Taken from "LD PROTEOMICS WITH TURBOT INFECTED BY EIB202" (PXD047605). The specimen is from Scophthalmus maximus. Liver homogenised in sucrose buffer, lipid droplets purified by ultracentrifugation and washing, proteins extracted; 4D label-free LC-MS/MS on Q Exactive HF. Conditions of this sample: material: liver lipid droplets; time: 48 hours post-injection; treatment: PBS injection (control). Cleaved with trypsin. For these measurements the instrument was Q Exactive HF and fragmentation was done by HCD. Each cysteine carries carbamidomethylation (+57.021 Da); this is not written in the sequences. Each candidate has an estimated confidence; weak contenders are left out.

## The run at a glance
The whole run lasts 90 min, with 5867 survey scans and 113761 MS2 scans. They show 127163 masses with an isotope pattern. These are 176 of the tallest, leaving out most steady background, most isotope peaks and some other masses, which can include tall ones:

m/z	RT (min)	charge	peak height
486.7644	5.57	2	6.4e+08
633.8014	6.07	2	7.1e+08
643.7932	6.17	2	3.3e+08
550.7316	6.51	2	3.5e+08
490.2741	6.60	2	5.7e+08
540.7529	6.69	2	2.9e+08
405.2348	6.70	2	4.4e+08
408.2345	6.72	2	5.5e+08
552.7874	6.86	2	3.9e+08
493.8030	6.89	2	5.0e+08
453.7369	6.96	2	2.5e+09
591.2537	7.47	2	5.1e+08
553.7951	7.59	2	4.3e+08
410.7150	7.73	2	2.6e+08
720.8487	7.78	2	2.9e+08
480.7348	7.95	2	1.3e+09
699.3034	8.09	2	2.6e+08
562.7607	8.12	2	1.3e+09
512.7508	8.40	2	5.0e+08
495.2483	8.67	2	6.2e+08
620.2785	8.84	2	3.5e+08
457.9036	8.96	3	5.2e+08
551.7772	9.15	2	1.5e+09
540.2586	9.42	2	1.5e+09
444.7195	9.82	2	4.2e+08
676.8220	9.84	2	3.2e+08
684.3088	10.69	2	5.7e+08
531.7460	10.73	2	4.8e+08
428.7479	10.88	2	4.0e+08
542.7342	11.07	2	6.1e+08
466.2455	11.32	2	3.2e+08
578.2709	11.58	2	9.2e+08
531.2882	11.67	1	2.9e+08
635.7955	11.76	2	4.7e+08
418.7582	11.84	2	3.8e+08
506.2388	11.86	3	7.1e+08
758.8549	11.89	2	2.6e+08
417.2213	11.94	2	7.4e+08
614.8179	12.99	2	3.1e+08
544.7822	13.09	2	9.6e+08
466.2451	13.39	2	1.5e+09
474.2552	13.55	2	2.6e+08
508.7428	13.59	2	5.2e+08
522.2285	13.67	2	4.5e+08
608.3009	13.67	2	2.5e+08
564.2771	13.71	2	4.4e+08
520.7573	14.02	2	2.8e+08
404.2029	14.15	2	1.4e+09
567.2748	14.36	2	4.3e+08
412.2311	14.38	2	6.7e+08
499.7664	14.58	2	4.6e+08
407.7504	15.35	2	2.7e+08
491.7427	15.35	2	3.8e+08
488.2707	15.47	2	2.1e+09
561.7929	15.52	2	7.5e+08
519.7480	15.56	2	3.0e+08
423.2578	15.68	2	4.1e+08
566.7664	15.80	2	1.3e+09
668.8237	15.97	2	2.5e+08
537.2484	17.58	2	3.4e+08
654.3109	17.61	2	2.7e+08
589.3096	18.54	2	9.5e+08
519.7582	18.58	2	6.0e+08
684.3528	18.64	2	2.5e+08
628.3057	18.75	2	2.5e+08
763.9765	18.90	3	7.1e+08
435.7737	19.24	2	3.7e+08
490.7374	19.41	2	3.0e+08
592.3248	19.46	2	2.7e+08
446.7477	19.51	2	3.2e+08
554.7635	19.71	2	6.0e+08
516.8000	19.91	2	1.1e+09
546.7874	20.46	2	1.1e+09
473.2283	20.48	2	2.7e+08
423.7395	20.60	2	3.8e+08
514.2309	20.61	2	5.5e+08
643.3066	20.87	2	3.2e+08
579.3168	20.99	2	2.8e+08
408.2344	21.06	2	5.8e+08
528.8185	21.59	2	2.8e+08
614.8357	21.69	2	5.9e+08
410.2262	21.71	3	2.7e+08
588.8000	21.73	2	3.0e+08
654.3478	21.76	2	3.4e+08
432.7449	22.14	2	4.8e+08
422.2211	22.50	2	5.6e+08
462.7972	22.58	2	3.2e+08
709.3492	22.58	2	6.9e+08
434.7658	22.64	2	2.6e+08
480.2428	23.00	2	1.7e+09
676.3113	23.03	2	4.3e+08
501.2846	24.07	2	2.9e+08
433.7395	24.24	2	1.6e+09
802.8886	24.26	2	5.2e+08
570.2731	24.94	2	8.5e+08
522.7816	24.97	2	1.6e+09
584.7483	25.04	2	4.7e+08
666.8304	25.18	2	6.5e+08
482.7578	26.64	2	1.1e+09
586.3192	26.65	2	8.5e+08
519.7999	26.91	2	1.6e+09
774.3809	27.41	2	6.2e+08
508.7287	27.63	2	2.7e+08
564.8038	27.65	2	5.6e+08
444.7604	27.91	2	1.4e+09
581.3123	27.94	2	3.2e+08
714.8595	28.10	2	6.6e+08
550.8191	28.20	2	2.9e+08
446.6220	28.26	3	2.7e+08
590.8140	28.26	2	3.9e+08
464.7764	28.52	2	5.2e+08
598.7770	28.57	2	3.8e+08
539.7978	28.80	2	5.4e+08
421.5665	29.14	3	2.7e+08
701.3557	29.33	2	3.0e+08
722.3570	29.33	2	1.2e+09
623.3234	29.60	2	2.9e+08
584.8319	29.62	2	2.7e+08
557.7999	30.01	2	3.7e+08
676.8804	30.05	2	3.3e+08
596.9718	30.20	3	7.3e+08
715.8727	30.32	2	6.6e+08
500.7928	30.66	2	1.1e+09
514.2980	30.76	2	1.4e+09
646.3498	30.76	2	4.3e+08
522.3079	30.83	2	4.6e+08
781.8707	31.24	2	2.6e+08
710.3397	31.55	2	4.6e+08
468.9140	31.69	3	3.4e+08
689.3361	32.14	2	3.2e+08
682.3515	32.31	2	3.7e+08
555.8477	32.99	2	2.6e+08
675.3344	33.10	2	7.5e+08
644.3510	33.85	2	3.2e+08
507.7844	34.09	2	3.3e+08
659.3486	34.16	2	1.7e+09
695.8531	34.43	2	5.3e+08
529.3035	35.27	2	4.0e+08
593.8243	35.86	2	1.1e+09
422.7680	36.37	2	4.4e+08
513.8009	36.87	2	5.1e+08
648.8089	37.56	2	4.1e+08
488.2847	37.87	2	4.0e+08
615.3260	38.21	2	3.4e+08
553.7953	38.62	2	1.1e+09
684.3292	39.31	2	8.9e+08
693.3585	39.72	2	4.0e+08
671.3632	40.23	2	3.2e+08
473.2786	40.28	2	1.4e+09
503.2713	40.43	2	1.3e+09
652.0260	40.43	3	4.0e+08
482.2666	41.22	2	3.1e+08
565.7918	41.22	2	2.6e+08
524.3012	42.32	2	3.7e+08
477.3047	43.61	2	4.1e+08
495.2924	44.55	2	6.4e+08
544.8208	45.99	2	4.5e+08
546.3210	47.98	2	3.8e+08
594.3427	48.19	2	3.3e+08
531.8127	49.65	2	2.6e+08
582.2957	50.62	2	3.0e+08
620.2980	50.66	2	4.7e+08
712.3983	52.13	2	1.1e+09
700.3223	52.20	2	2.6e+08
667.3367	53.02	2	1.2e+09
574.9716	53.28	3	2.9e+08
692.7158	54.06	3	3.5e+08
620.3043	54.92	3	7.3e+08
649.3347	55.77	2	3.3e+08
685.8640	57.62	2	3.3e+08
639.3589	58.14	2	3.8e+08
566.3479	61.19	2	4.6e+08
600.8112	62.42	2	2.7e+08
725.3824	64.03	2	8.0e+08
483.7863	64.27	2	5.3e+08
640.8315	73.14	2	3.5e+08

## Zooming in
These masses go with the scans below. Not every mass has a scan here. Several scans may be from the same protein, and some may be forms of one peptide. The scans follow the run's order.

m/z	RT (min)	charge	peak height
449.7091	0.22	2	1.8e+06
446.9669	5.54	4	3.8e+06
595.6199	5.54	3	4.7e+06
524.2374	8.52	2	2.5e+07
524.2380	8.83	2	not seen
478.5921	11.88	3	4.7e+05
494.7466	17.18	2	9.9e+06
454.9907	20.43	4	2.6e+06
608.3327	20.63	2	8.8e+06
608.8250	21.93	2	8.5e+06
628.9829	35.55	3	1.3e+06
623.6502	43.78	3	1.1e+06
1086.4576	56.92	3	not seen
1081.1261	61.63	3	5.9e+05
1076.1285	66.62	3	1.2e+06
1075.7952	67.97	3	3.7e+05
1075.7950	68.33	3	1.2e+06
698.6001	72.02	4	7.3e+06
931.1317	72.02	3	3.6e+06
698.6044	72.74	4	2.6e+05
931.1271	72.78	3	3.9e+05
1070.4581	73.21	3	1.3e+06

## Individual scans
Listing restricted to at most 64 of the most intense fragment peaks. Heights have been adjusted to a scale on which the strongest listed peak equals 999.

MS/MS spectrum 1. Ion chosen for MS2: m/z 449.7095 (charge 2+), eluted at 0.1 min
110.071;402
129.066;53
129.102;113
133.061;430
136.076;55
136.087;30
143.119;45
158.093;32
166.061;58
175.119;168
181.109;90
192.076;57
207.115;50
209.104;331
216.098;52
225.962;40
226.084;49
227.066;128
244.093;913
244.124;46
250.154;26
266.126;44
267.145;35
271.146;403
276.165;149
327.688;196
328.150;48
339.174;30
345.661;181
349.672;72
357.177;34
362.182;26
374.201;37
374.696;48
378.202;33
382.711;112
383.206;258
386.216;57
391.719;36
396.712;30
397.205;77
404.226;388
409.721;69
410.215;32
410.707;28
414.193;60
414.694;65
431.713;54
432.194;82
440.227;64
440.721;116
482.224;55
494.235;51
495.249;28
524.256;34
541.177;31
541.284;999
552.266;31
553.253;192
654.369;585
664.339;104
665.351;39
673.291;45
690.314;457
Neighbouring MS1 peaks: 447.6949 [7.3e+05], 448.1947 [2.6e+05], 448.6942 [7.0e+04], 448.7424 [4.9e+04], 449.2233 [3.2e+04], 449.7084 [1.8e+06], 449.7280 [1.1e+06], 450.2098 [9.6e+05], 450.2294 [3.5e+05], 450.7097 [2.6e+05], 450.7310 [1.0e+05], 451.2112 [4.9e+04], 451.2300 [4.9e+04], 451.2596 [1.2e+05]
Call: AHHAFCR
Posterior probability: 0.95
Not ruled out: none found
Source protein: Alpha-2-HS-glycoprotein-like (ahsg1, A0A8D2ZSA3)
Annotated peaks:
110.071	imm(H)
158.093	y1-NH3
175.119	y1
181.109	a2
209.104	b2
328.150	b3-H2O
345.661	y5 2+
414.193	y6 2+
553.253	y4
673.291	y5-NH3
690.314	y5
Likely co-fragmented peptide: DQIHQTR (2+, m/z 449.23): b2 244.093, y2 276.165, b3 357.177, y3 404.226, b4 494.235, y4 541.284, y5 654.369

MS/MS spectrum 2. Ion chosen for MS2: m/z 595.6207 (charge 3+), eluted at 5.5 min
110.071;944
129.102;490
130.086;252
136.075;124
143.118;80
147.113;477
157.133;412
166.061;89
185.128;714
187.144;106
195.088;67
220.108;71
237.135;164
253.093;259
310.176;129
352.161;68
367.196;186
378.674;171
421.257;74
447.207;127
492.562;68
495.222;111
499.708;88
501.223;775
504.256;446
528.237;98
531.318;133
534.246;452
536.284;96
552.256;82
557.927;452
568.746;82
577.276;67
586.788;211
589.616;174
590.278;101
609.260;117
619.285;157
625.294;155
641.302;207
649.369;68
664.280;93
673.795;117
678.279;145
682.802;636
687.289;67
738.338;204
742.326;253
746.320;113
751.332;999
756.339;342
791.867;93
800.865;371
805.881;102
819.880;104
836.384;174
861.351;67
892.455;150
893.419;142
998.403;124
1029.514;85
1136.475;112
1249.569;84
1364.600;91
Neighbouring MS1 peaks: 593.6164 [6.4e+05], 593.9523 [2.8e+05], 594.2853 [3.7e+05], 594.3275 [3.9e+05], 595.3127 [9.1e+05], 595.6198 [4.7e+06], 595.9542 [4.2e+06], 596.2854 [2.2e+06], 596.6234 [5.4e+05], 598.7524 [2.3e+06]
Call: LAVHDINEHHDHGYK
Posterior probability: 0.99
Not ruled out: none found
Source protein: Alpha-2-HS-glycoprotein-like (ahsg1, A0A8D2ZSA3)
Annotated peaks:
110.071	imm(H)
129.102	y1-H2O
130.086	y1-NH3
136.075	imm(Y)
147.113	y1
157.133	a2
185.128	b2
195.088	internal HG
237.135	internal VH
253.093	internal HD
310.176	y2
352.161	internal VHD
367.196	y3
378.674	y6 2+
421.257	b4
447.207	y7 2+
501.223	y12 3+
504.256	y4
534.246	y13 3+
536.284	b5
557.927	y14 3+
568.746	y9 2+
589.616	precursor-H2O 3+
619.285	y5
625.294	y10 2+
641.302	b11 2+
649.369	b6
673.795	y11-H2O 2+
682.802	y11 2+
738.338	b13 2+
742.326	y12-H2O 2+
751.332	y12 2+
756.339	y6
791.867	y13-H2O 2+
800.865	y13 2+
819.880	b14 2+
836.384	y14 2+
892.455	b8
1029.514	b9
1136.475	y9
1249.569	y10
1364.600	y11

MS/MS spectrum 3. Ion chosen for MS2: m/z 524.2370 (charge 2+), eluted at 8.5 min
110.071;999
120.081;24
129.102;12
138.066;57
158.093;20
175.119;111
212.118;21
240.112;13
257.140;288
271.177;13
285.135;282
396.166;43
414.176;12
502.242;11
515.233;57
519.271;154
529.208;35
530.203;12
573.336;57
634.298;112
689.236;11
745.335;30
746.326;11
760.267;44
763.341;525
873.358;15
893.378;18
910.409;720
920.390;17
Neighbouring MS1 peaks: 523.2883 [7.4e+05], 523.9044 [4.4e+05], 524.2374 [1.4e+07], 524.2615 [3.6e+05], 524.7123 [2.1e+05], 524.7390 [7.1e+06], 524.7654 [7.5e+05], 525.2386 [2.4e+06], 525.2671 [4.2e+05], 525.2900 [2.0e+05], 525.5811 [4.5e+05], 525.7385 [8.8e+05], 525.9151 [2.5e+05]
Call: HFEDCALR
Posterior probability: 0.99
Not ruled out: none found
Source protein: Alpha-2-HS-glycoprotein-like (ahsg1, A0A8D2ZSA3)
Annotated peaks:
110.071	imm(H)
120.081	imm(F)
158.093	y1-NH3
175.119	y1
257.140	a2
271.177	y2-NH3
285.135	b2
396.166	b3-H2O
414.176	b3
502.242	y4-NH3
515.233	precursor-H2O 2+
519.271	y4
529.208	b4
634.298	y5
689.236	b5
745.335	y6-H2O
760.267	b6
763.341	y6
873.358	b7
893.378	y7-NH3
910.409	y7

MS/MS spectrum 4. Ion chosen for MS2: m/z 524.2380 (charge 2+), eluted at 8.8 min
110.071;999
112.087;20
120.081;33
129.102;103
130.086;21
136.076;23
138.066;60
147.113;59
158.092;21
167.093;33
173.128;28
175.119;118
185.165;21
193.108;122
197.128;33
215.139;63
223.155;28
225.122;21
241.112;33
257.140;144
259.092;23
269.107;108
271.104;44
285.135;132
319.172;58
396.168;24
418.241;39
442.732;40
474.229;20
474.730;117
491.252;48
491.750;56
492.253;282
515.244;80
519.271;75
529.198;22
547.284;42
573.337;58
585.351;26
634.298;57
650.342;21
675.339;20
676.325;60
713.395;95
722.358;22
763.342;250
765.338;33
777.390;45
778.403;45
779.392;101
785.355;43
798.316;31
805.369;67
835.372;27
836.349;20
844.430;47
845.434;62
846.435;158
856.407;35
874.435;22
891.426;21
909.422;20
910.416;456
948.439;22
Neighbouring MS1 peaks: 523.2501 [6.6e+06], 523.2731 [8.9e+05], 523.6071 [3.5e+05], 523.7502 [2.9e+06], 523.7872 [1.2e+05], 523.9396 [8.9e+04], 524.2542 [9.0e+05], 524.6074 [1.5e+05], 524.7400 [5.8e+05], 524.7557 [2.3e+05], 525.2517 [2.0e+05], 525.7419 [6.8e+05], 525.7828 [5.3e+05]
Same precursor as scan 3 and at about the same time. Recurring here: scan 3's b2, y1, y4, y5, y6 and y7.
Call: HFEDCALR
Posterior probability: 0.99
Not ruled out: none found
Source protein: Alpha-2-HS-glycoprotein-like (ahsg1, A0A8D2ZSA3)
Annotated peaks:
110.071	imm(H)
112.087	imm(R-NH3)
120.081	imm(F)
158.092	y1-NH3
175.119	y1
257.140	a2
285.135	b2
396.168	b3-H2O
519.271	y4
634.298	y5
763.342	y6
910.416	y7

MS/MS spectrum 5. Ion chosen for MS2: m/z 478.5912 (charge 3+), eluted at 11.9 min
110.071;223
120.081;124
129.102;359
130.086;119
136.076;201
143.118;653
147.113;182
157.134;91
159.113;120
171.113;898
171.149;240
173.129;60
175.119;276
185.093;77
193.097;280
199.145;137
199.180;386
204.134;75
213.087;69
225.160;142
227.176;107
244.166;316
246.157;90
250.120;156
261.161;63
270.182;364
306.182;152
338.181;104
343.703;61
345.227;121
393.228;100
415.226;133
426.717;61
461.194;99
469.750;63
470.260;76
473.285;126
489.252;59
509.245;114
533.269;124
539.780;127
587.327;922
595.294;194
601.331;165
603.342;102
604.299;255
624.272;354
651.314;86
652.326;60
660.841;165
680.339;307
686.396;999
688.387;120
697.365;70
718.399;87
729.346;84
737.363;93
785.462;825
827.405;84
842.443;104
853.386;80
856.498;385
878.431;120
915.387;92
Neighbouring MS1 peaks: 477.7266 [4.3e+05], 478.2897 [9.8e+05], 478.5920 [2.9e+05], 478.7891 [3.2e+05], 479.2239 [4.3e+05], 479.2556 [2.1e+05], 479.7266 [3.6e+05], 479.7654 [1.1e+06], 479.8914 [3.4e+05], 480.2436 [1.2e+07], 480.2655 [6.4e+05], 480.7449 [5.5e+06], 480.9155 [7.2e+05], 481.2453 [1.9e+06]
Call: LLETVCHTVHPK
Posterior probability: 0.99
Not ruled out: none found
Source protein: Alpha-2-HS-glycoprotein-like (ahsg1, A0A8D2ZSA3)
Annotated peaks:
110.071	imm(H)
129.102	y1-H2O
130.086	y1-NH3
147.113	y1
199.180	a2
227.176	b2
244.166	y2
489.252	y8 2+
539.780	y9 2+
595.294	y10-H2O 2+
604.299	y10 2+
652.326	y11-NH3 2+
660.841	y11 2+
718.399	y6
878.431	y7

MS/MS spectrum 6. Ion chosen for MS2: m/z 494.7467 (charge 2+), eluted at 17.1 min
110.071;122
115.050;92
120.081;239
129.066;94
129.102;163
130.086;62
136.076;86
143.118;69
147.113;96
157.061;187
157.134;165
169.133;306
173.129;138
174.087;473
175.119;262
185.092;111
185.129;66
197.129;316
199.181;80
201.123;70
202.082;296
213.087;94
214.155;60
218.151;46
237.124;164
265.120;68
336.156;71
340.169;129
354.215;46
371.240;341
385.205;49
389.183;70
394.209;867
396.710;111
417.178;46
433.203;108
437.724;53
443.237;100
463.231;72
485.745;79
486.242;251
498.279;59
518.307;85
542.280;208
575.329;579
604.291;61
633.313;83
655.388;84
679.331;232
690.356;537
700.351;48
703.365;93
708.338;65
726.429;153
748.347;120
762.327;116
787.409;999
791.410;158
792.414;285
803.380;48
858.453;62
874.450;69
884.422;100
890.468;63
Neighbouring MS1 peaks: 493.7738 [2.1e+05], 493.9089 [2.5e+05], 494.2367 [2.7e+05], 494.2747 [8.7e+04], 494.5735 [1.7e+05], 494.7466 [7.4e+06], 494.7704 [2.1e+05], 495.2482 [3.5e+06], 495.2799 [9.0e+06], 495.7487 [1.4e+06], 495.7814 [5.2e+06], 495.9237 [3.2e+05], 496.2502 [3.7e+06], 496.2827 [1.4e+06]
Call: NSPDGFPVR
Posterior probability: 0.99
Not ruled out: none found
Source protein: Alpha-2-HS-glycoprotein-like (ahsg1, A0A8D2ZSA3)
Annotated peaks:
120.081	imm(F)
169.133	internal PV-CO
174.087	a2
175.119	y1
185.092	internal SP
197.129	internal PV
202.082	b2
213.087	internal PD
354.215	y3-NH3
371.240	y3
385.205	y7-H2O 2+
394.209	y7 2+
417.178	internal PDGF
437.724	y8 2+
485.745	precursor-H2O 2+
518.307	y4
575.329	y5
690.356	y6
787.409	y7

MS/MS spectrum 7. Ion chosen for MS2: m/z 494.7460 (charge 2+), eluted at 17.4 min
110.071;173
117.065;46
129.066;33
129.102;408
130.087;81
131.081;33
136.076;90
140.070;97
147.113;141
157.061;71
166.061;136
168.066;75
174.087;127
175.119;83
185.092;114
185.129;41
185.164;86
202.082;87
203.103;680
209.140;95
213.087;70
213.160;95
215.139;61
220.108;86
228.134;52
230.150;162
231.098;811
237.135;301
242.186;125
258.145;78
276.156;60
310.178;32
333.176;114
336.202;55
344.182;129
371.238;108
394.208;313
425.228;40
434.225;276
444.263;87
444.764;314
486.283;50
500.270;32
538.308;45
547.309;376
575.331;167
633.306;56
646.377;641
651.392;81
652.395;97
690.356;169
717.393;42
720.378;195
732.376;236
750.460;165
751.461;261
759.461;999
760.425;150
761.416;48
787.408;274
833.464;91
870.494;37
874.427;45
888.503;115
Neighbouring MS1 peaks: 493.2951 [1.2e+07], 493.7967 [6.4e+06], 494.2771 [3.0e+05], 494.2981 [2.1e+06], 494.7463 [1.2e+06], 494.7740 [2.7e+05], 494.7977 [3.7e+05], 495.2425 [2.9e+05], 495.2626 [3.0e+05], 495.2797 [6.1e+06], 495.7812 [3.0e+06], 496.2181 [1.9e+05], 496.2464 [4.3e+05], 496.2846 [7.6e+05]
Same precursor as scan 6 and at about the same time. Shared peaks include scan 6's b2, y1, y3, y5, y6, y7 and y7 2+.
Call: NSPDGFPVR
Posterior probability: 0.90
Not ruled out: none found
Source protein: Alpha-2-HS-glycoprotein-like (ahsg1, A0A8D2ZSA3)
Annotated peaks:
174.087	a2
175.119	y1
202.082	b2
371.238	y3
394.208	y7 2+
575.331	y5
690.356	y6
787.408	y7

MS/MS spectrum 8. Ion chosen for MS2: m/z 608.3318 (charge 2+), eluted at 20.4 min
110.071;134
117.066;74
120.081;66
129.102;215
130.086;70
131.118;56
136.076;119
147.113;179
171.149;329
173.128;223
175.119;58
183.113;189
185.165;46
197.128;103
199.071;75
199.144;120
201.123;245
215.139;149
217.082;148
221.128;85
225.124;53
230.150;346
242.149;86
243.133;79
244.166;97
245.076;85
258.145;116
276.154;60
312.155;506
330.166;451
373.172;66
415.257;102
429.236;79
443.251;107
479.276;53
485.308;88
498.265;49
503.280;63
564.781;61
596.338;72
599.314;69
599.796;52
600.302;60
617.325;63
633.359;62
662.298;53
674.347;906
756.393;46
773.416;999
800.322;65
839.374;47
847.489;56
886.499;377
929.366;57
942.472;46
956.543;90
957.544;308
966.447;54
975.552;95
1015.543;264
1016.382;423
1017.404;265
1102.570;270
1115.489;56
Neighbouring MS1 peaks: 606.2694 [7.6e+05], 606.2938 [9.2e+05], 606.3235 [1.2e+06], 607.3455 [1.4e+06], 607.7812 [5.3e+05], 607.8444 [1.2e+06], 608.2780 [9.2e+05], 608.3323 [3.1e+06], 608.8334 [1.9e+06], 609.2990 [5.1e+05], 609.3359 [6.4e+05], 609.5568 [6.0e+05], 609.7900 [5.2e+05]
Call: LSEIVGNNIEK
Posterior probability: 0.99
Not ruled out: none found
Source protein: Alpha-2-HS-glycoprotein-like (ahsg1, A0A8D2ZSA3)
Annotated peaks:
129.102	y1-H2O
130.086	y1-NH3
147.113	y1
173.128	a2
183.113	b2-H2O
199.071	internal SE-H2O
201.123	b2
215.139	internal EI-CO
217.082	internal SE
225.124	internal EI-H2O
243.133	internal EI
258.145	y2-H2O
276.154	y2
312.155	b3-H2O
330.166	b3
415.257	a4
429.236	internal SEIV
443.251	b4
503.280	y4
599.314	y5-H2O
600.302	y5-NH3
617.325	y5
674.347	y6
756.393	y7-NH3
773.416	y7
886.499	y8
1015.543	y9
1102.570	y10

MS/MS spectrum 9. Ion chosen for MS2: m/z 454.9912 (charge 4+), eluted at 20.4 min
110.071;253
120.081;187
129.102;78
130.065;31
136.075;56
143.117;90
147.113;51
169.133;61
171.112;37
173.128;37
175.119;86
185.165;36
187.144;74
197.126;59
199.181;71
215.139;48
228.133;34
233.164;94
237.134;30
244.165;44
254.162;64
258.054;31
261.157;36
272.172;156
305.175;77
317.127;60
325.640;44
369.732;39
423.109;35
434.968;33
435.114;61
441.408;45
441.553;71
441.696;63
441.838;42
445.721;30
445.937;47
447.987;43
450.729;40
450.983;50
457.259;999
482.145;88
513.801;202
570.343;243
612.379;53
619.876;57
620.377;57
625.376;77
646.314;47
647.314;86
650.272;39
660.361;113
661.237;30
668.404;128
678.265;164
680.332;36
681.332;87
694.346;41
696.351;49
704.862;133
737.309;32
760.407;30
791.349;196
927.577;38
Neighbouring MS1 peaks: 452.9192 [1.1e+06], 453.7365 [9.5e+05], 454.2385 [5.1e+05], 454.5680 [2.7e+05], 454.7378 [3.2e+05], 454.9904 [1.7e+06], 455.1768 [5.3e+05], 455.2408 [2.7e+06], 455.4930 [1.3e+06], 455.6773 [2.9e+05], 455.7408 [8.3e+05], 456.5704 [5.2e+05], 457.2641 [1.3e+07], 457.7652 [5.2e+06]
Call: CN(-nh3)SHPVLLPRPPGHPR
Posterior probability: 0.70
Not ruled out: none of these (0.30)
Source protein: Alpha-2-HS-glycoprotein-like (ahsg1, A0A8D2ZSA3), if the peptide is right
Annotated peaks:
110.071	imm(H)
169.133	internal PV-CO
175.119	y1
197.126	internal PV
254.162	y2-H2O
258.054	b2
272.172	y2
305.175	y8 3+
445.937	y12 3+
450.729	precursor-NH3 4+
450.983	precursor-NH3 4+ M+1
457.259	y8 2+
482.145	b4
513.801	y9 2+
570.343	y10 2+
619.876	y11 2+
620.377	y11 2+ M+1
650.272	a6
660.361	y6
661.237	b6-NH3
668.404	y12 2+
678.265	b6
696.351	b13-NH3 2+
704.862	b13 2+
791.349	b7

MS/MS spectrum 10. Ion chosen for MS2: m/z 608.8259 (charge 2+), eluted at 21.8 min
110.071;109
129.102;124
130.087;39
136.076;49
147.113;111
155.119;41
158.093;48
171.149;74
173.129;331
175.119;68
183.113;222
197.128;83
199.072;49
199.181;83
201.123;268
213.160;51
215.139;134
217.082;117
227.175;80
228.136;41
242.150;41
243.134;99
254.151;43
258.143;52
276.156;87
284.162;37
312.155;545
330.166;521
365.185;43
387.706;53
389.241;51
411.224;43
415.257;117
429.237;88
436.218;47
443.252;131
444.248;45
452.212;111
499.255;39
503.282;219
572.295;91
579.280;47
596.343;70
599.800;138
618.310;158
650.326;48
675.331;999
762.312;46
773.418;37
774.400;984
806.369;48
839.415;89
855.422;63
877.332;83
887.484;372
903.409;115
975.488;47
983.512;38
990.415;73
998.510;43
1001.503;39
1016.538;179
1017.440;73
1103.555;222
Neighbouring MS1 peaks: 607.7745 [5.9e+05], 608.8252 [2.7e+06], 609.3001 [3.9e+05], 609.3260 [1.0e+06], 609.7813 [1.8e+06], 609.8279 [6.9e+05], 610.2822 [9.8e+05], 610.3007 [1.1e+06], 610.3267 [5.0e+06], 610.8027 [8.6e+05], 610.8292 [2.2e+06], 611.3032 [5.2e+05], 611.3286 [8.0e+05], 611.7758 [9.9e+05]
Against scan 8, this peptide measures about 0.99 Da heavier. Recurring here: scan 8's b2, b3, b4, y1, y2 and y4. Moved by the same mass: that scan's y5 to 618.310, y6 to 675.331, y7 to 774.400, y8 to 887.484, y10 to 1103.555.
Call: LSEIVGN(deam)NIEK
Posterior probability: 0.95
Not ruled out: none found
Source protein: Alpha-2-HS-glycoprotein-like (ahsg1, A0A8D2ZSA3)
Annotated peaks:
129.102	y1-H2O
130.087	y1-NH3
147.113	y1
173.129	a2
183.113	b2-H2O
199.072	internal SE-H2O
201.123	b2
213.160	internal IV
215.139	internal EI-CO
217.082	internal SE
228.136	internal NI
243.134	internal EI
258.143	y2-H2O
276.156	y2
312.155	b3-H2O
330.166	b3
387.706	y7 2+
389.241	y3
415.257	a4
429.237	internal SEIV
443.252	b4
444.248	y8 2+
503.282	y4
618.310	y5
675.331	y6
774.400	y7
887.484	y8
998.510	y9-H2O
1103.555	y10

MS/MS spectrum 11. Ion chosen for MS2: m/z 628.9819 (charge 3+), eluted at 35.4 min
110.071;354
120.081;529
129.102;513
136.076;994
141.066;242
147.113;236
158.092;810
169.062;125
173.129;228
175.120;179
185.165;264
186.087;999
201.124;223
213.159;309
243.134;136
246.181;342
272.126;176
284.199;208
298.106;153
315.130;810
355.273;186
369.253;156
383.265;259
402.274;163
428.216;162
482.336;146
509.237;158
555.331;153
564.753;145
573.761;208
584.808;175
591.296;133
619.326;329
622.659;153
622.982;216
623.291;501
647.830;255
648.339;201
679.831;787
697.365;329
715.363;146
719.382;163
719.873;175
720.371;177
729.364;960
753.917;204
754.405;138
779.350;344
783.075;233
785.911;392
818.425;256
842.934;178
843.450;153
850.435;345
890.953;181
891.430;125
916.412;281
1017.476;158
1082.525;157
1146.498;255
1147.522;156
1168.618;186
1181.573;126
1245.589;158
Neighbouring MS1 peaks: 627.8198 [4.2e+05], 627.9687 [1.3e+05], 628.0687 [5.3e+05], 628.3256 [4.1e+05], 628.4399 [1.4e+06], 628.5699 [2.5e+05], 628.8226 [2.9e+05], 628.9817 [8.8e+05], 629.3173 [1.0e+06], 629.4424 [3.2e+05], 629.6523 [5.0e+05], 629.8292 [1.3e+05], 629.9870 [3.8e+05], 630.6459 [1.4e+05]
Call: NAEIVLVETHCPM(ox)LSR
Posterior probability: 0.95
Not ruled out: none found
Source protein: Alpha-2-HS-glycoprotein-like (ahsg1, A0A8D2ZSA3)
Annotated peaks:
110.071	imm(H)
158.092	a2
169.062	b2-NH3
173.129	internal LS-CO
175.120	y1
185.165	internal IV-CO
186.087	b2
201.124	internal LS
213.159	internal IV
243.134	internal EI
298.106	b3-NH3
315.130	b3
428.216	b4
509.237	y8 2+
555.331	y5-CH4SO
564.753	y9-H2O 2+
573.761	y9 2+
591.296	y10-CH4SO 2+
619.326	y5
622.982	precursor-H2O 3+
623.291	y10 2+
679.831	y11 2+
697.365	y12-CH4SO 2+
715.363	y6-CH4SO
720.371	y12-H2O 2+
729.364	y12 2+
753.917	y13-CH4SO 2+
779.350	y6
785.911	y13 2+
850.435	y14 2+
916.412	y7
1017.476	y8
1146.498	y9
1181.573	y10-CH4SO
1245.589	y10

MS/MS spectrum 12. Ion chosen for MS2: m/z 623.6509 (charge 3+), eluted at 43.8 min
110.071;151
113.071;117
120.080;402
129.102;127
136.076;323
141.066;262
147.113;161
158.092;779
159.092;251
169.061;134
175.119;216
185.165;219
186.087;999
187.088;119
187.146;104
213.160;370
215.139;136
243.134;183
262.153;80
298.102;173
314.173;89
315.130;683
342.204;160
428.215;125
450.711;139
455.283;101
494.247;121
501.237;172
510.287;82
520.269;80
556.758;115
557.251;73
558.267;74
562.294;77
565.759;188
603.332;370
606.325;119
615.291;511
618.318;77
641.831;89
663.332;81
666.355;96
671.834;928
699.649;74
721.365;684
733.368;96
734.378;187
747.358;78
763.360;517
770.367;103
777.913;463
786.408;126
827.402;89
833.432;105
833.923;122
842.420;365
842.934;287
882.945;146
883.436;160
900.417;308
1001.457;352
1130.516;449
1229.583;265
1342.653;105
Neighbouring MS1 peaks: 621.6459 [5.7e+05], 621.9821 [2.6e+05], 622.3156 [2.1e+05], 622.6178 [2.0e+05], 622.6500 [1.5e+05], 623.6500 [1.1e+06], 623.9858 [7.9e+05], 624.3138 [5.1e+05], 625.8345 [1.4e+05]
Compared with scan 11, this peptide measures about 15.99 Da lighter. The peaks in common include scan 11's b2, b3, b4 and y1. Shifted by that mass, divided by the ion's charge: that scan's y5 to 603.332, y6 to 763.360, y7 to 900.417, y8 2+ to 501.237, y9 to 1130.516.
Call: NAEIVLVETHCPMLSR
Posterior probability: 0.99
Not ruled out: none found
Source protein: Alpha-2-HS-glycoprotein-like (ahsg1, A0A8D2ZSA3)
Annotated peaks:
110.071	imm(H)
158.092	a2
169.061	b2-NH3
175.119	y1
185.165	internal IV-CO
186.087	b2
187.088	b2 M+1
213.160	internal IV
215.139	internal EI-CO
243.134	internal EI
262.153	y2
298.102	b3-NH3
314.173	internal AEI
315.130	b3
342.204	internal EIV
428.215	b4
450.711	y7 2+
501.237	y8 2+
556.758	y9-H2O 2+
557.251	y9-NH3 2+
565.759	y9 2+
603.332	y5
615.291	y10 2+
663.332	y11-NH3 2+
671.834	y11 2+
721.365	y12 2+
763.360	y6
777.913	y13 2+
833.432	y14-H2O 2+
833.923	y14-NH3 2+
842.420	y14 2+
900.417	y7
1001.457	y8
1130.516	y9
1229.583	y10
1342.653	y11

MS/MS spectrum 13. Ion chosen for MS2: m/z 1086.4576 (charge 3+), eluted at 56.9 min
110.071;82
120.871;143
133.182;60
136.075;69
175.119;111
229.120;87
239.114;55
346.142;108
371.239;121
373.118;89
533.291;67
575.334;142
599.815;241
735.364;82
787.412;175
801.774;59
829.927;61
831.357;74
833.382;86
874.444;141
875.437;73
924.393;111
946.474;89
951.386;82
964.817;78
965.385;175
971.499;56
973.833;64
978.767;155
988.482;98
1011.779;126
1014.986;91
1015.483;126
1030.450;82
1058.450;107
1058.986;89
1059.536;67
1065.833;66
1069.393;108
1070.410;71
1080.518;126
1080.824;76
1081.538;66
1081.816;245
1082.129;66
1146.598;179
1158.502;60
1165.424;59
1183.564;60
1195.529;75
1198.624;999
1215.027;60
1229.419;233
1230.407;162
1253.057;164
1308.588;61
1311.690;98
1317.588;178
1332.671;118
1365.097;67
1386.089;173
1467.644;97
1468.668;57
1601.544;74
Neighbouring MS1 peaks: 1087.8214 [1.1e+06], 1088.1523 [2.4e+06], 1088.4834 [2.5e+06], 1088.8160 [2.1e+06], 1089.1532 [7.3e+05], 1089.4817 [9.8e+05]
Call: THEEMM(diox)MFCPDCPTM(ox)IPLNSPDGFPVR
Posterior probability: 0.15
Not ruled out: THEEMMM(diox)FCPDCPTM(ox)IPLNSPDGFPVR (0.10); THEEM(diox)MMFCPDCPTM(ox)IPLNSPDGFPVR (0.10); none of these (0.65)
The peaks do not settle the modification site.
Source protein: Alpha-2-HS-glycoprotein-like (ahsg1, A0A8D2ZSA3), if the peptide is right
Annotated peaks for the first candidate:
110.071	imm(H)
175.119	y1
239.114	b2
346.142	internal PTM(ox)
371.239	y3
373.118	internal CPD
575.334	y5
599.815	y11 2+
787.412	y7
874.444	y8
964.817	b15-H2O 2+
973.833	b15 2+
988.482	y9
1014.986	y18 2+
1015.483	y18 2+ M+1
1069.393	b8
1198.624	y11
1229.419	b9
1311.690	y12
1601.544	b12

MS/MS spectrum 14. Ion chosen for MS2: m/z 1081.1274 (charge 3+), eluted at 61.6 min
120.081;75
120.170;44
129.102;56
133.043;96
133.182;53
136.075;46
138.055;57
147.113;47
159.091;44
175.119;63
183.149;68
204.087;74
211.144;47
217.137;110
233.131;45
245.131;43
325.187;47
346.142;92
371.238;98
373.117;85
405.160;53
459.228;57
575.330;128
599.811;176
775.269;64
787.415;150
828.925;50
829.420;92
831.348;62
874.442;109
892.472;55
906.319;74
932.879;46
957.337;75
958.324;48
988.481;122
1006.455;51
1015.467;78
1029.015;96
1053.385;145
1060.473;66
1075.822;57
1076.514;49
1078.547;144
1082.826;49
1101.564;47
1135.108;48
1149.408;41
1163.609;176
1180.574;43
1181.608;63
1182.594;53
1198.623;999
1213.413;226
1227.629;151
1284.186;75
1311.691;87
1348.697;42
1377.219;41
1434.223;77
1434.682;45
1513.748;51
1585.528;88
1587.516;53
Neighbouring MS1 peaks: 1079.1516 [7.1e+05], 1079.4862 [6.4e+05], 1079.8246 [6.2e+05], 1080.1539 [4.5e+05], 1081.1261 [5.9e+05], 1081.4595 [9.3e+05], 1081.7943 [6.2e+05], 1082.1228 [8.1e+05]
Call: THEEM(ox)MMFCPDCPTM(ox)IPLNSPDGFPVR
Posterior probability: 0.50
Not ruled out: THEEMM(ox)MFCPDCPTM(ox)IPLNSPDGFPVR (0.45); THEEMMM(ox)FCPDCPTM(ox)IPLNSPDGFPVR (0.05)
The peaks do not settle the modification site.
Source protein: Alpha-2-HS-glycoprotein-like (ahsg1, A0A8D2ZSA3)
Annotated peaks for the first candidate:
120.081	imm(F)
133.043	imm(C(cam))
175.119	y1
183.149	internal IP-CO
211.144	internal IP
325.187	internal PLN
346.142	internal PTM(ox)
371.238	y3
373.117	internal CPD
405.160	internal FCP
459.228	internal PTM(ox)I
575.330	y5
599.811	y11 2+
775.269	b6
787.415	y7
828.925	y15 2+
829.420	y15 2+ M+1
874.442	y8
906.319	b7
988.481	y9
1006.455	y18-NH3 2+
1053.385	b8
1101.564	y10
1149.408	b9-CH4SO
1181.608	y11-NH3
1198.623	y11
1213.413	b9
1311.691	y12
1585.528	b12

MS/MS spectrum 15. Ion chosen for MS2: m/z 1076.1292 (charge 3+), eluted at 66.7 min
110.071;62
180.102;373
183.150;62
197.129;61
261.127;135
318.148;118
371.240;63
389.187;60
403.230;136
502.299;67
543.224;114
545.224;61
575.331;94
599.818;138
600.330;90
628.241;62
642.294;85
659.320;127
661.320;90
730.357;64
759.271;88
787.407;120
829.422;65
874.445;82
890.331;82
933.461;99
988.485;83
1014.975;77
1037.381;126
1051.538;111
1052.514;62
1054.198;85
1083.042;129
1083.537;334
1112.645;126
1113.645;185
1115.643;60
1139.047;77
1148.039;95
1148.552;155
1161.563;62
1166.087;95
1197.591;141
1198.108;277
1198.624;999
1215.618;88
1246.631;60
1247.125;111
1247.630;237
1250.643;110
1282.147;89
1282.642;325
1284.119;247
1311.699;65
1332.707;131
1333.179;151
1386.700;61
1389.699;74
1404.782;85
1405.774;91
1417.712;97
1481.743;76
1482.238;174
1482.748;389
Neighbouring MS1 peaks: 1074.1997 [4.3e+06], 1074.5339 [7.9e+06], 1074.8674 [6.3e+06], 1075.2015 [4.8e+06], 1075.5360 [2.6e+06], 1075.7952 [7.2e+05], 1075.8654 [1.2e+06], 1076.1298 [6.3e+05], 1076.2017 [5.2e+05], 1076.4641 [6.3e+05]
Call: THEEMMMFCPDCPTM(ox)IPLNSPDGFPVR isolated at M+1
Posterior probability: 0.85
Not ruled out: none of these (0.15)
Source protein: Alpha-2-HS-glycoprotein-like (ahsg1, A0A8D2ZSA3)
Annotated peaks:
110.071	imm(H)
371.240	y3
575.331	y5
599.818	y11 2+
628.241	b5
759.271	b6
787.407	y7
874.445	y8
890.331	b7
988.485	y9
1014.975	y18 2+
1037.381	b8
1083.537	y10-H2O
1198.624	y11
1311.699	y12

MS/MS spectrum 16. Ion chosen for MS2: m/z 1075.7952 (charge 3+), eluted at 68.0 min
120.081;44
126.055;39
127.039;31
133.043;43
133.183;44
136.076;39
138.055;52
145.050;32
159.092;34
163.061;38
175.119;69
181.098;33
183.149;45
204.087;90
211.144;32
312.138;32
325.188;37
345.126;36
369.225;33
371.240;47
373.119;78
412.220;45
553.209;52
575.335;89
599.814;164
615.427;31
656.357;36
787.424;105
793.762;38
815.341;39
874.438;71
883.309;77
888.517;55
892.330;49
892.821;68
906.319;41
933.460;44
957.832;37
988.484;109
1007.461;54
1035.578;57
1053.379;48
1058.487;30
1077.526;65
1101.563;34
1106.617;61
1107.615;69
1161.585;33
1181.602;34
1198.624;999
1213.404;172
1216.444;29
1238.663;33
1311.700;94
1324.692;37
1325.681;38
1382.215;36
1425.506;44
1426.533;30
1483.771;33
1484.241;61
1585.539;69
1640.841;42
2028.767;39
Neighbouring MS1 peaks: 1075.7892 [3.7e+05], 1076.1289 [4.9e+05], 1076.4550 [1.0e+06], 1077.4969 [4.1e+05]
Call: THEEM(ox)MMFCPDCPTMIPLNSPDGFPVR
Posterior probability: 0.40
Not ruled out: THEEMM(ox)MFCPDCPTMIPLNSPDGFPVR (0.30); THEEMMM(ox)FCPDCPTMIPLNSPDGFPVR (0.25)
The peaks do not settle the modification site.
Source protein: Alpha-2-HS-glycoprotein-like (ahsg1, A0A8D2ZSA3)
Annotated peaks for the first candidate:
120.081	imm(F)
133.043	imm(C(cam))
175.119	y1
183.149	internal IP-CO
211.144	internal IP
325.188	internal PLN
371.240	y3
373.119	internal CPD
412.220	internal PLNS
575.335	y5
599.814	y11 2+
656.357	y12 2+
787.424	y7
874.438	y8
883.309	b14-H2O 2+
892.330	b14 2+
906.319	b7
957.832	b15 2+
988.484	y9
1053.379	b8
1101.563	y10
1181.602	y11-NH3
1198.624	y11
1213.404	b9
1311.700	y12
1425.506	b11
1585.539	b12
1640.841	y15

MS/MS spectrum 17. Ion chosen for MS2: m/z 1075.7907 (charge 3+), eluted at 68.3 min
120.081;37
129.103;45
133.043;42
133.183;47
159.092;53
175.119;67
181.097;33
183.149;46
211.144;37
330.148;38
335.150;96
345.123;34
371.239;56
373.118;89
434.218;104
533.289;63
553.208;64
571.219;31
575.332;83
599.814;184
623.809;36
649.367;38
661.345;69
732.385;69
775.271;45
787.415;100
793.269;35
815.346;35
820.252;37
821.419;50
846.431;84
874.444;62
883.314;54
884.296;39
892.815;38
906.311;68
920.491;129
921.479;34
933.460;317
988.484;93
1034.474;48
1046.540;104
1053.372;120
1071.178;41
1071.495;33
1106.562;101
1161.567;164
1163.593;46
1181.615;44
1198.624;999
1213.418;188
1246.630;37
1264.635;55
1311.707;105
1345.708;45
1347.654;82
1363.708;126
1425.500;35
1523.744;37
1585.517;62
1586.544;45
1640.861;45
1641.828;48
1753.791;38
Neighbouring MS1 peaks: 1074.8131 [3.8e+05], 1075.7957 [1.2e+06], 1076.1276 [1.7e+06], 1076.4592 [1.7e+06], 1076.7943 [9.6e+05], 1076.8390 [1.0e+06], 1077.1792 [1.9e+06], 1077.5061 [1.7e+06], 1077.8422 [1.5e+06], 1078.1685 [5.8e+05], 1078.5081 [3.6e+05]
Relative to scan 6, this peptide measures about 2236.87 Da heavier. Recurring here: that scan's y1, y3, y5 and y7.
Call: THEEM(ox)MMFCPDCPTMIPLNSPDGFPVR
Posterior probability: 0.50
Not ruled out: THEEMM(ox)MFCPDCPTMIPLNSPDGFPVR (0.40)
The peaks do not settle the modification site.
Source protein: Alpha-2-HS-glycoprotein-like (ahsg1, A0A8D2ZSA3)
Annotated peaks for the first candidate:
120.081	imm(F)
133.043	imm(C(cam))
175.119	y1
183.149	internal IP-CO
211.144	internal IP
330.148	internal PTM
371.239	y3
373.118	internal CPD
571.219	internal PDCPT
575.332	y5
599.814	y11 2+
775.271	b6
787.415	y7
793.269	b12 2+
874.444	y8
883.314	b14-H2O 2+
906.311	b7
988.484	y9
1053.372	b8
1181.615	y11-NH3
1198.624	y11
1213.418	b9
1311.707	y12
1425.500	b11
1585.517	b12
1640.861	y15

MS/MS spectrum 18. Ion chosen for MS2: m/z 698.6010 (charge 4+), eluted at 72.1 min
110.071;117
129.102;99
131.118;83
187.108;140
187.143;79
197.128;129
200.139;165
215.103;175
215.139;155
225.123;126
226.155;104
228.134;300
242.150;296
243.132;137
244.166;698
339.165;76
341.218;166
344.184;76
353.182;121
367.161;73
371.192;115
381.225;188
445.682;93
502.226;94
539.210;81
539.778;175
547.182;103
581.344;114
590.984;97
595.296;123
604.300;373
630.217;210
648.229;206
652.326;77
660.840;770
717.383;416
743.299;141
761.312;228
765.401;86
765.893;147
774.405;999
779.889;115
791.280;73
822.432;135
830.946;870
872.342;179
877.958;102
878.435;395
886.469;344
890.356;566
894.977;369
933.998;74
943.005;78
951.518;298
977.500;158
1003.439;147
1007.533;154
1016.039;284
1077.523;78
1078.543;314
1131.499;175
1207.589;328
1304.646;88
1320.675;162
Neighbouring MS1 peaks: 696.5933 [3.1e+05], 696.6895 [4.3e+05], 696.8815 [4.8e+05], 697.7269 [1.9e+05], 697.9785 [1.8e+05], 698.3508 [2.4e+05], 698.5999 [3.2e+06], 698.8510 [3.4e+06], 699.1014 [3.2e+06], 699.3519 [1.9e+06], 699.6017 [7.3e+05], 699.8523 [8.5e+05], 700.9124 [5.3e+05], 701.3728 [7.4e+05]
Relative to scan 5, this peptide measures about 1357.62 Da heavier. Recurring here: scan 5's y2, y7, y9 2+, y10 2+ and y11 2+.
Call: VDDGCTIELQLNLLETVCHTVHPK
Posterior probability: 0.99
Not ruled out: none found
Source protein: Alpha-2-HS-glycoprotein-like (ahsg1, A0A8D2ZSA3)
Annotated peaks:
110.071	imm(H)
129.102	y1-H2O
187.108	a2
187.143	internal TI-CO
197.128	internal TI-H2O
200.139	internal LN-CO
215.103	b2
215.139	internal TI
225.123	internal IE-H2O
226.155	y2-H2O
228.134	internal LN
242.150	internal LQ
243.132	internal IE
244.166	y2
341.218	internal LNL
344.184	internal TIE
353.182	internal ELQ-H2O
371.192	internal ELQ
381.225	y3
539.778	y9 2+
547.182	b5
581.344	y5
595.296	y10-H2O 2+
604.300	y10 2+
630.217	b6-H2O
648.229	b6
652.326	y11-NH3 2+
660.840	y11 2+
717.383	y12 2+
743.299	b7-H2O
761.312	b7
765.401	y13-H2O 2+
765.893	y13-NH3 2+
774.405	y13 2+
822.432	y14-NH3 2+
830.946	y14 2+
872.342	b8-H2O
878.435	y7
886.469	y15-NH3 2+
890.356	b8
894.977	y15 2+
943.005	y16-NH3 2+
951.518	y16 2+
977.500	y8
1003.439	b9
1007.533	y17-NH3 2+
1016.039	y17 2+
1078.543	y9
1131.499	b10
1207.589	y10
1320.675	y11

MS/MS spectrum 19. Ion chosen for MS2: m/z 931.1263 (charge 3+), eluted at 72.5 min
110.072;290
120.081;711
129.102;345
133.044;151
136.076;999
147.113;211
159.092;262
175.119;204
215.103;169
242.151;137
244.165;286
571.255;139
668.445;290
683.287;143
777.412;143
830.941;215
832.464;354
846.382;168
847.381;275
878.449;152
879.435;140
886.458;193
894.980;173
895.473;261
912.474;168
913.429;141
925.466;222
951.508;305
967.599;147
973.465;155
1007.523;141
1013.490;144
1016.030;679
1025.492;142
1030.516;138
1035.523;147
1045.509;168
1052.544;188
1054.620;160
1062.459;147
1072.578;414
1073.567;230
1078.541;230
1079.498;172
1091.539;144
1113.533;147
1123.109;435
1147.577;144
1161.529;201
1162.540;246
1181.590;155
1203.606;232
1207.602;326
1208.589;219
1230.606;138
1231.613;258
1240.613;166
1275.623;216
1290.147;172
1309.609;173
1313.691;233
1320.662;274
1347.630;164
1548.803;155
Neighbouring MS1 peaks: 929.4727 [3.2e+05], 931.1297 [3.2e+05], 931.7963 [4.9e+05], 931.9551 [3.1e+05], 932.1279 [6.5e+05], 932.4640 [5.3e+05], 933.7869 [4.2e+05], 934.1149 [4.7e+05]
The same neutral mass as scan 18, in a different charge state and at about the same time. Shared peaks include that scan's y2, y9, y10, y11, y14 2+, y15 2+, y16 2+ and y17 2+.
Call: VDDGCTIELQLNLLETVCHTVHPK
Posterior probability: 0.99
Not ruled out: none found
Source protein: Alpha-2-HS-glycoprotein-like (ahsg1, A0A8D2ZSA3)
Annotated peaks:
110.072	imm(H)
129.102	y1-H2O
133.044	imm(C(cam))
147.113	y1
215.103	b2
244.165	y2
830.941	y14 2+
886.458	y15-NH3 2+
894.980	y15 2+
925.466	precursor-NH3 3+
951.508	y16 2+
1007.523	y17-NH3 2+
1016.030	y17 2+
1072.578	y18 2+
1078.541	y9
1123.109	y19 2+
1207.602	y10
1231.613	y21 2+
1320.662	y11

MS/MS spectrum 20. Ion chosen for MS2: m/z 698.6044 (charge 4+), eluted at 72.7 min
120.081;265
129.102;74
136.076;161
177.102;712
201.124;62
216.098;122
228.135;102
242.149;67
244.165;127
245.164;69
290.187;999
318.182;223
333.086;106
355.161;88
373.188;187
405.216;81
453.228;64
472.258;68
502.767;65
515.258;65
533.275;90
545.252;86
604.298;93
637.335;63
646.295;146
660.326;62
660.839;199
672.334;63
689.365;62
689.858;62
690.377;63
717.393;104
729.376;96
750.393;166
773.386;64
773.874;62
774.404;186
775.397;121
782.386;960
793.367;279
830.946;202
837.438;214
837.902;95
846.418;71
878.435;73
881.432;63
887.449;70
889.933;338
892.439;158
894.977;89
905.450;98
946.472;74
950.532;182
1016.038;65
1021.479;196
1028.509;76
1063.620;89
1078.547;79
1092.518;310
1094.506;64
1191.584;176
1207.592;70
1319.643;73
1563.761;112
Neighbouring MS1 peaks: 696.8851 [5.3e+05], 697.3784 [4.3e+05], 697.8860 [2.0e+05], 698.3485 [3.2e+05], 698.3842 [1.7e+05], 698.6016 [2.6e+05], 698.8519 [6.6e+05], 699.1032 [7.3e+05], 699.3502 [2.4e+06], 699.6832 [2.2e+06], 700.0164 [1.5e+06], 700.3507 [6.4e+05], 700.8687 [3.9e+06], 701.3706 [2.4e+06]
Same precursor as scan 18. The peaks in common include scan 18's y9, y10, y10 2+, y11 2+, y13 2+, y14 2+, y15 2+ and y17 2+.
Call: VDDGCTIELQLNLLETVCHTVHPK
Posterior probability: 0.90
Not ruled out: none found
Source protein: Alpha-2-HS-glycoprotein-like (ahsg1, A0A8D2ZSA3)
Annotated peaks:
129.102	y1-H2O
244.165	y2
604.298	y10 2+
660.839	y11 2+
774.404	y13 2+
830.946	y14 2+
878.435	y7
894.977	y15 2+
1016.038	y17 2+
1078.547	y9
1207.592	y10

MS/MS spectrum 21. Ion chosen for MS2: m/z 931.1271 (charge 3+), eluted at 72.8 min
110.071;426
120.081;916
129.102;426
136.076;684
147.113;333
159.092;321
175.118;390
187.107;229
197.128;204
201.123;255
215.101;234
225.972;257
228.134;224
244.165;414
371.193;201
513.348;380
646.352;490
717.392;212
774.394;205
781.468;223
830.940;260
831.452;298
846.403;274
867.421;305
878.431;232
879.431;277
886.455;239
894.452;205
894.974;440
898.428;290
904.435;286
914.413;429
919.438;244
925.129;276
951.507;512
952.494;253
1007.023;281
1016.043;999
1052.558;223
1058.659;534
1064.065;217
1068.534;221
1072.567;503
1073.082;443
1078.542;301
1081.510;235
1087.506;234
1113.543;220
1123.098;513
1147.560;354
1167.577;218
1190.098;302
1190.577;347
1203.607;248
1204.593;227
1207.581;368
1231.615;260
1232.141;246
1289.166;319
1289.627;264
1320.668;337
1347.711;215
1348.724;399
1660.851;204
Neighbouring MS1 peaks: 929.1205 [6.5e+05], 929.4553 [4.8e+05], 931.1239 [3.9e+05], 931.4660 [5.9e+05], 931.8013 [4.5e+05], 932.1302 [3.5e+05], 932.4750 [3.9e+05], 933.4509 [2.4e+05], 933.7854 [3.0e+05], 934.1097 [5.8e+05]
The same precursor as scan 19 and at about the same time. Shared peaks include that scan's y11, y14 2+, y15 2+, y16 2+, y17 2+, y18 2+, y19 2+ and y21 2+.
Call: VDDGCTIELQLNLLETVCHTVHPK
Posterior probability: 0.99
Not ruled out: none found
Source protein: Alpha-2-HS-glycoprotein-like (ahsg1, A0A8D2ZSA3)
Annotated peaks:
110.071	imm(H)
129.102	y1-H2O
147.113	y1
187.107	a2
201.123	internal TV
215.101	b2
228.134	internal LN
244.165	y2
371.193	internal ELQ
717.392	y12 2+
774.394	y13 2+
830.940	y14 2+
878.431	y7
886.455	y15-NH3 2+
894.974	y15 2+
925.129	precursor-H2O 3+
951.507	y16 2+
1007.023	y17-H2O 2+
1016.043	y17 2+
1064.065	y18-NH3 2+
1072.567	y18 2+
1078.542	y9
1123.098	y19 2+
1147.560	b20-H2O 2+
1190.577	y10-NH3
1207.581	y10
1231.615	y21 2+
1289.166	y22 2+
1320.668	y11
1660.851	y14

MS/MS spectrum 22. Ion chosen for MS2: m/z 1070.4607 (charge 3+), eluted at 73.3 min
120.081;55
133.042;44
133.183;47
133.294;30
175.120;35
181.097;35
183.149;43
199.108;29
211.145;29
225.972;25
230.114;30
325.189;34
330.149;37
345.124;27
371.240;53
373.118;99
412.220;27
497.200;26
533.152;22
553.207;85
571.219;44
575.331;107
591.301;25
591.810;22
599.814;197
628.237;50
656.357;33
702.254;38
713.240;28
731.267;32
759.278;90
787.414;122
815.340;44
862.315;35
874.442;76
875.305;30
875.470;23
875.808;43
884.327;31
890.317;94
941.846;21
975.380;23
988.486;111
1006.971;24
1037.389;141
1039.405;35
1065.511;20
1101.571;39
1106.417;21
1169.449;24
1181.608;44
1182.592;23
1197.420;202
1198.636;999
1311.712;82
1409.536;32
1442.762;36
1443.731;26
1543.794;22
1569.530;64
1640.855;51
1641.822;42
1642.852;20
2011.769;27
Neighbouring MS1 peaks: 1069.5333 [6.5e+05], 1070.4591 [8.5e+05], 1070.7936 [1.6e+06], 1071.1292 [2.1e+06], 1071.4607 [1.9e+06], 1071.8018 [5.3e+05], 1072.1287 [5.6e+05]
Relative to scan 6, the neutral mass is about 2220.88 Da heavier. Recurring here: that scan's y1, y3, y5 and y7.
Call: THEEMMMFCPDCPTMIPLNSPDGFPVR
Posterior probability: 0.99
Not ruled out: none found
Source protein: Alpha-2-HS-glycoprotein-like (ahsg1, A0A8D2ZSA3)
Annotated peaks:
120.081	imm(F)
133.042	imm(C(cam))
175.120	y1
181.097	internal PT-H2O
183.149	internal IP-CO
199.108	internal PT
211.145	internal IP
325.189	internal PLN
330.149	internal PTM
371.240	y3
373.118	internal CPD
412.220	internal PLNS
497.200	b4
533.152	internal CPDC
571.219	internal PDCPT
575.331	y5
591.301	y11-NH3 2+
599.814	y11 2+
628.237	b5
656.357	y12 2+
759.278	b6
787.414	y7
874.442	y8
875.305	b14-H2O 2+
875.808	b14-H2O 2+ M+1
884.327	b14 2+
890.317	b7
988.486	y9
1006.971	y18 2+
1037.389	b8
1101.571	y10
1181.608	y11-NH3
1197.420	b9
1198.636	y11
1311.712	y12
1442.762	y13
1543.794	y14
1569.530	b12
1640.855	y15
2011.769	b16

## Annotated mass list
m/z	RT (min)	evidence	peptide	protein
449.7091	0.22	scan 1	AHHAFCR	ahsg1
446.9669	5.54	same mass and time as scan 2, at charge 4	LAVHDINEHHDHGYK	ahsg1
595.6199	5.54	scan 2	LAVHDINEHHDHGYK	ahsg1
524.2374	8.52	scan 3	HFEDCALR	ahsg1
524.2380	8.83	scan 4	HFEDCALR	ahsg1
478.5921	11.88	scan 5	LLETVCHTVHPK	ahsg1
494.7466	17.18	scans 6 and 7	NSPDGFPVR	ahsg1
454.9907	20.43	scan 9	CN(-nh3)SHPVLLPRPPGHPR (uncertain)	ahsg1, if the peptide is right
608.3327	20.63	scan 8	LSEIVGNNIEK	ahsg1
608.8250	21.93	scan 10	LSEIVGN(deam)NIEK	ahsg1
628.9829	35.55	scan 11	NAEIVLVETHCPM(ox)LSR	ahsg1
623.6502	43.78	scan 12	NAEIVLVETHCPMLSR	ahsg1
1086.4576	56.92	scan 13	THEEMM(diox)MFCPDCPTM(ox)IPLNSPDGFPVR (only a guess)	ahsg1, if the peptide is right
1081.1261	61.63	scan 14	THEEM(ox)MMFCPDCPTM(ox)IPLNSPDGFPVR (site uncertain)	ahsg1
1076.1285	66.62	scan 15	THEEMMMFCPDCPTM(ox)IPLNSPDGFPVR isolated at M+1	ahsg1
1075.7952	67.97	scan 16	THEEM(ox)MMFCPDCPTMIPLNSPDGFPVR (site uncertain)	ahsg1
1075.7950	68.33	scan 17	THEEM(ox)MMFCPDCPTMIPLNSPDGFPVR (site uncertain)	ahsg1
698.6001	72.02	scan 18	VDDGCTIELQLNLLETVCHTVHPK	ahsg1
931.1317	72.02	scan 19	VDDGCTIELQLNLLETVCHTVHPK	ahsg1
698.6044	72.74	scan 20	VDDGCTIELQLNLLETVCHTVHPK	ahsg1
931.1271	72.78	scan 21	VDDGCTIELQLNLLETVCHTVHPK	ahsg1
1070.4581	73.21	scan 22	THEEMMMFCPDCPTMIPLNSPDGFPVR	ahsg1

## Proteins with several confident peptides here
- Scans 1, 2, 3, 4, 5, 6, 7, 8, 10, 11, 12, 14, 15, 16, 17, 18, 19, 20, 21 and 22: 9 peptides of Alpha-2-HS-glycoprotein-like (ahsg1, A0A8D2ZSA3). These scans cover residues 39-53, 56-98, 134-160, 196-211 and 225-231 of its 407 residues. Scans 9 and 13 may belong here too.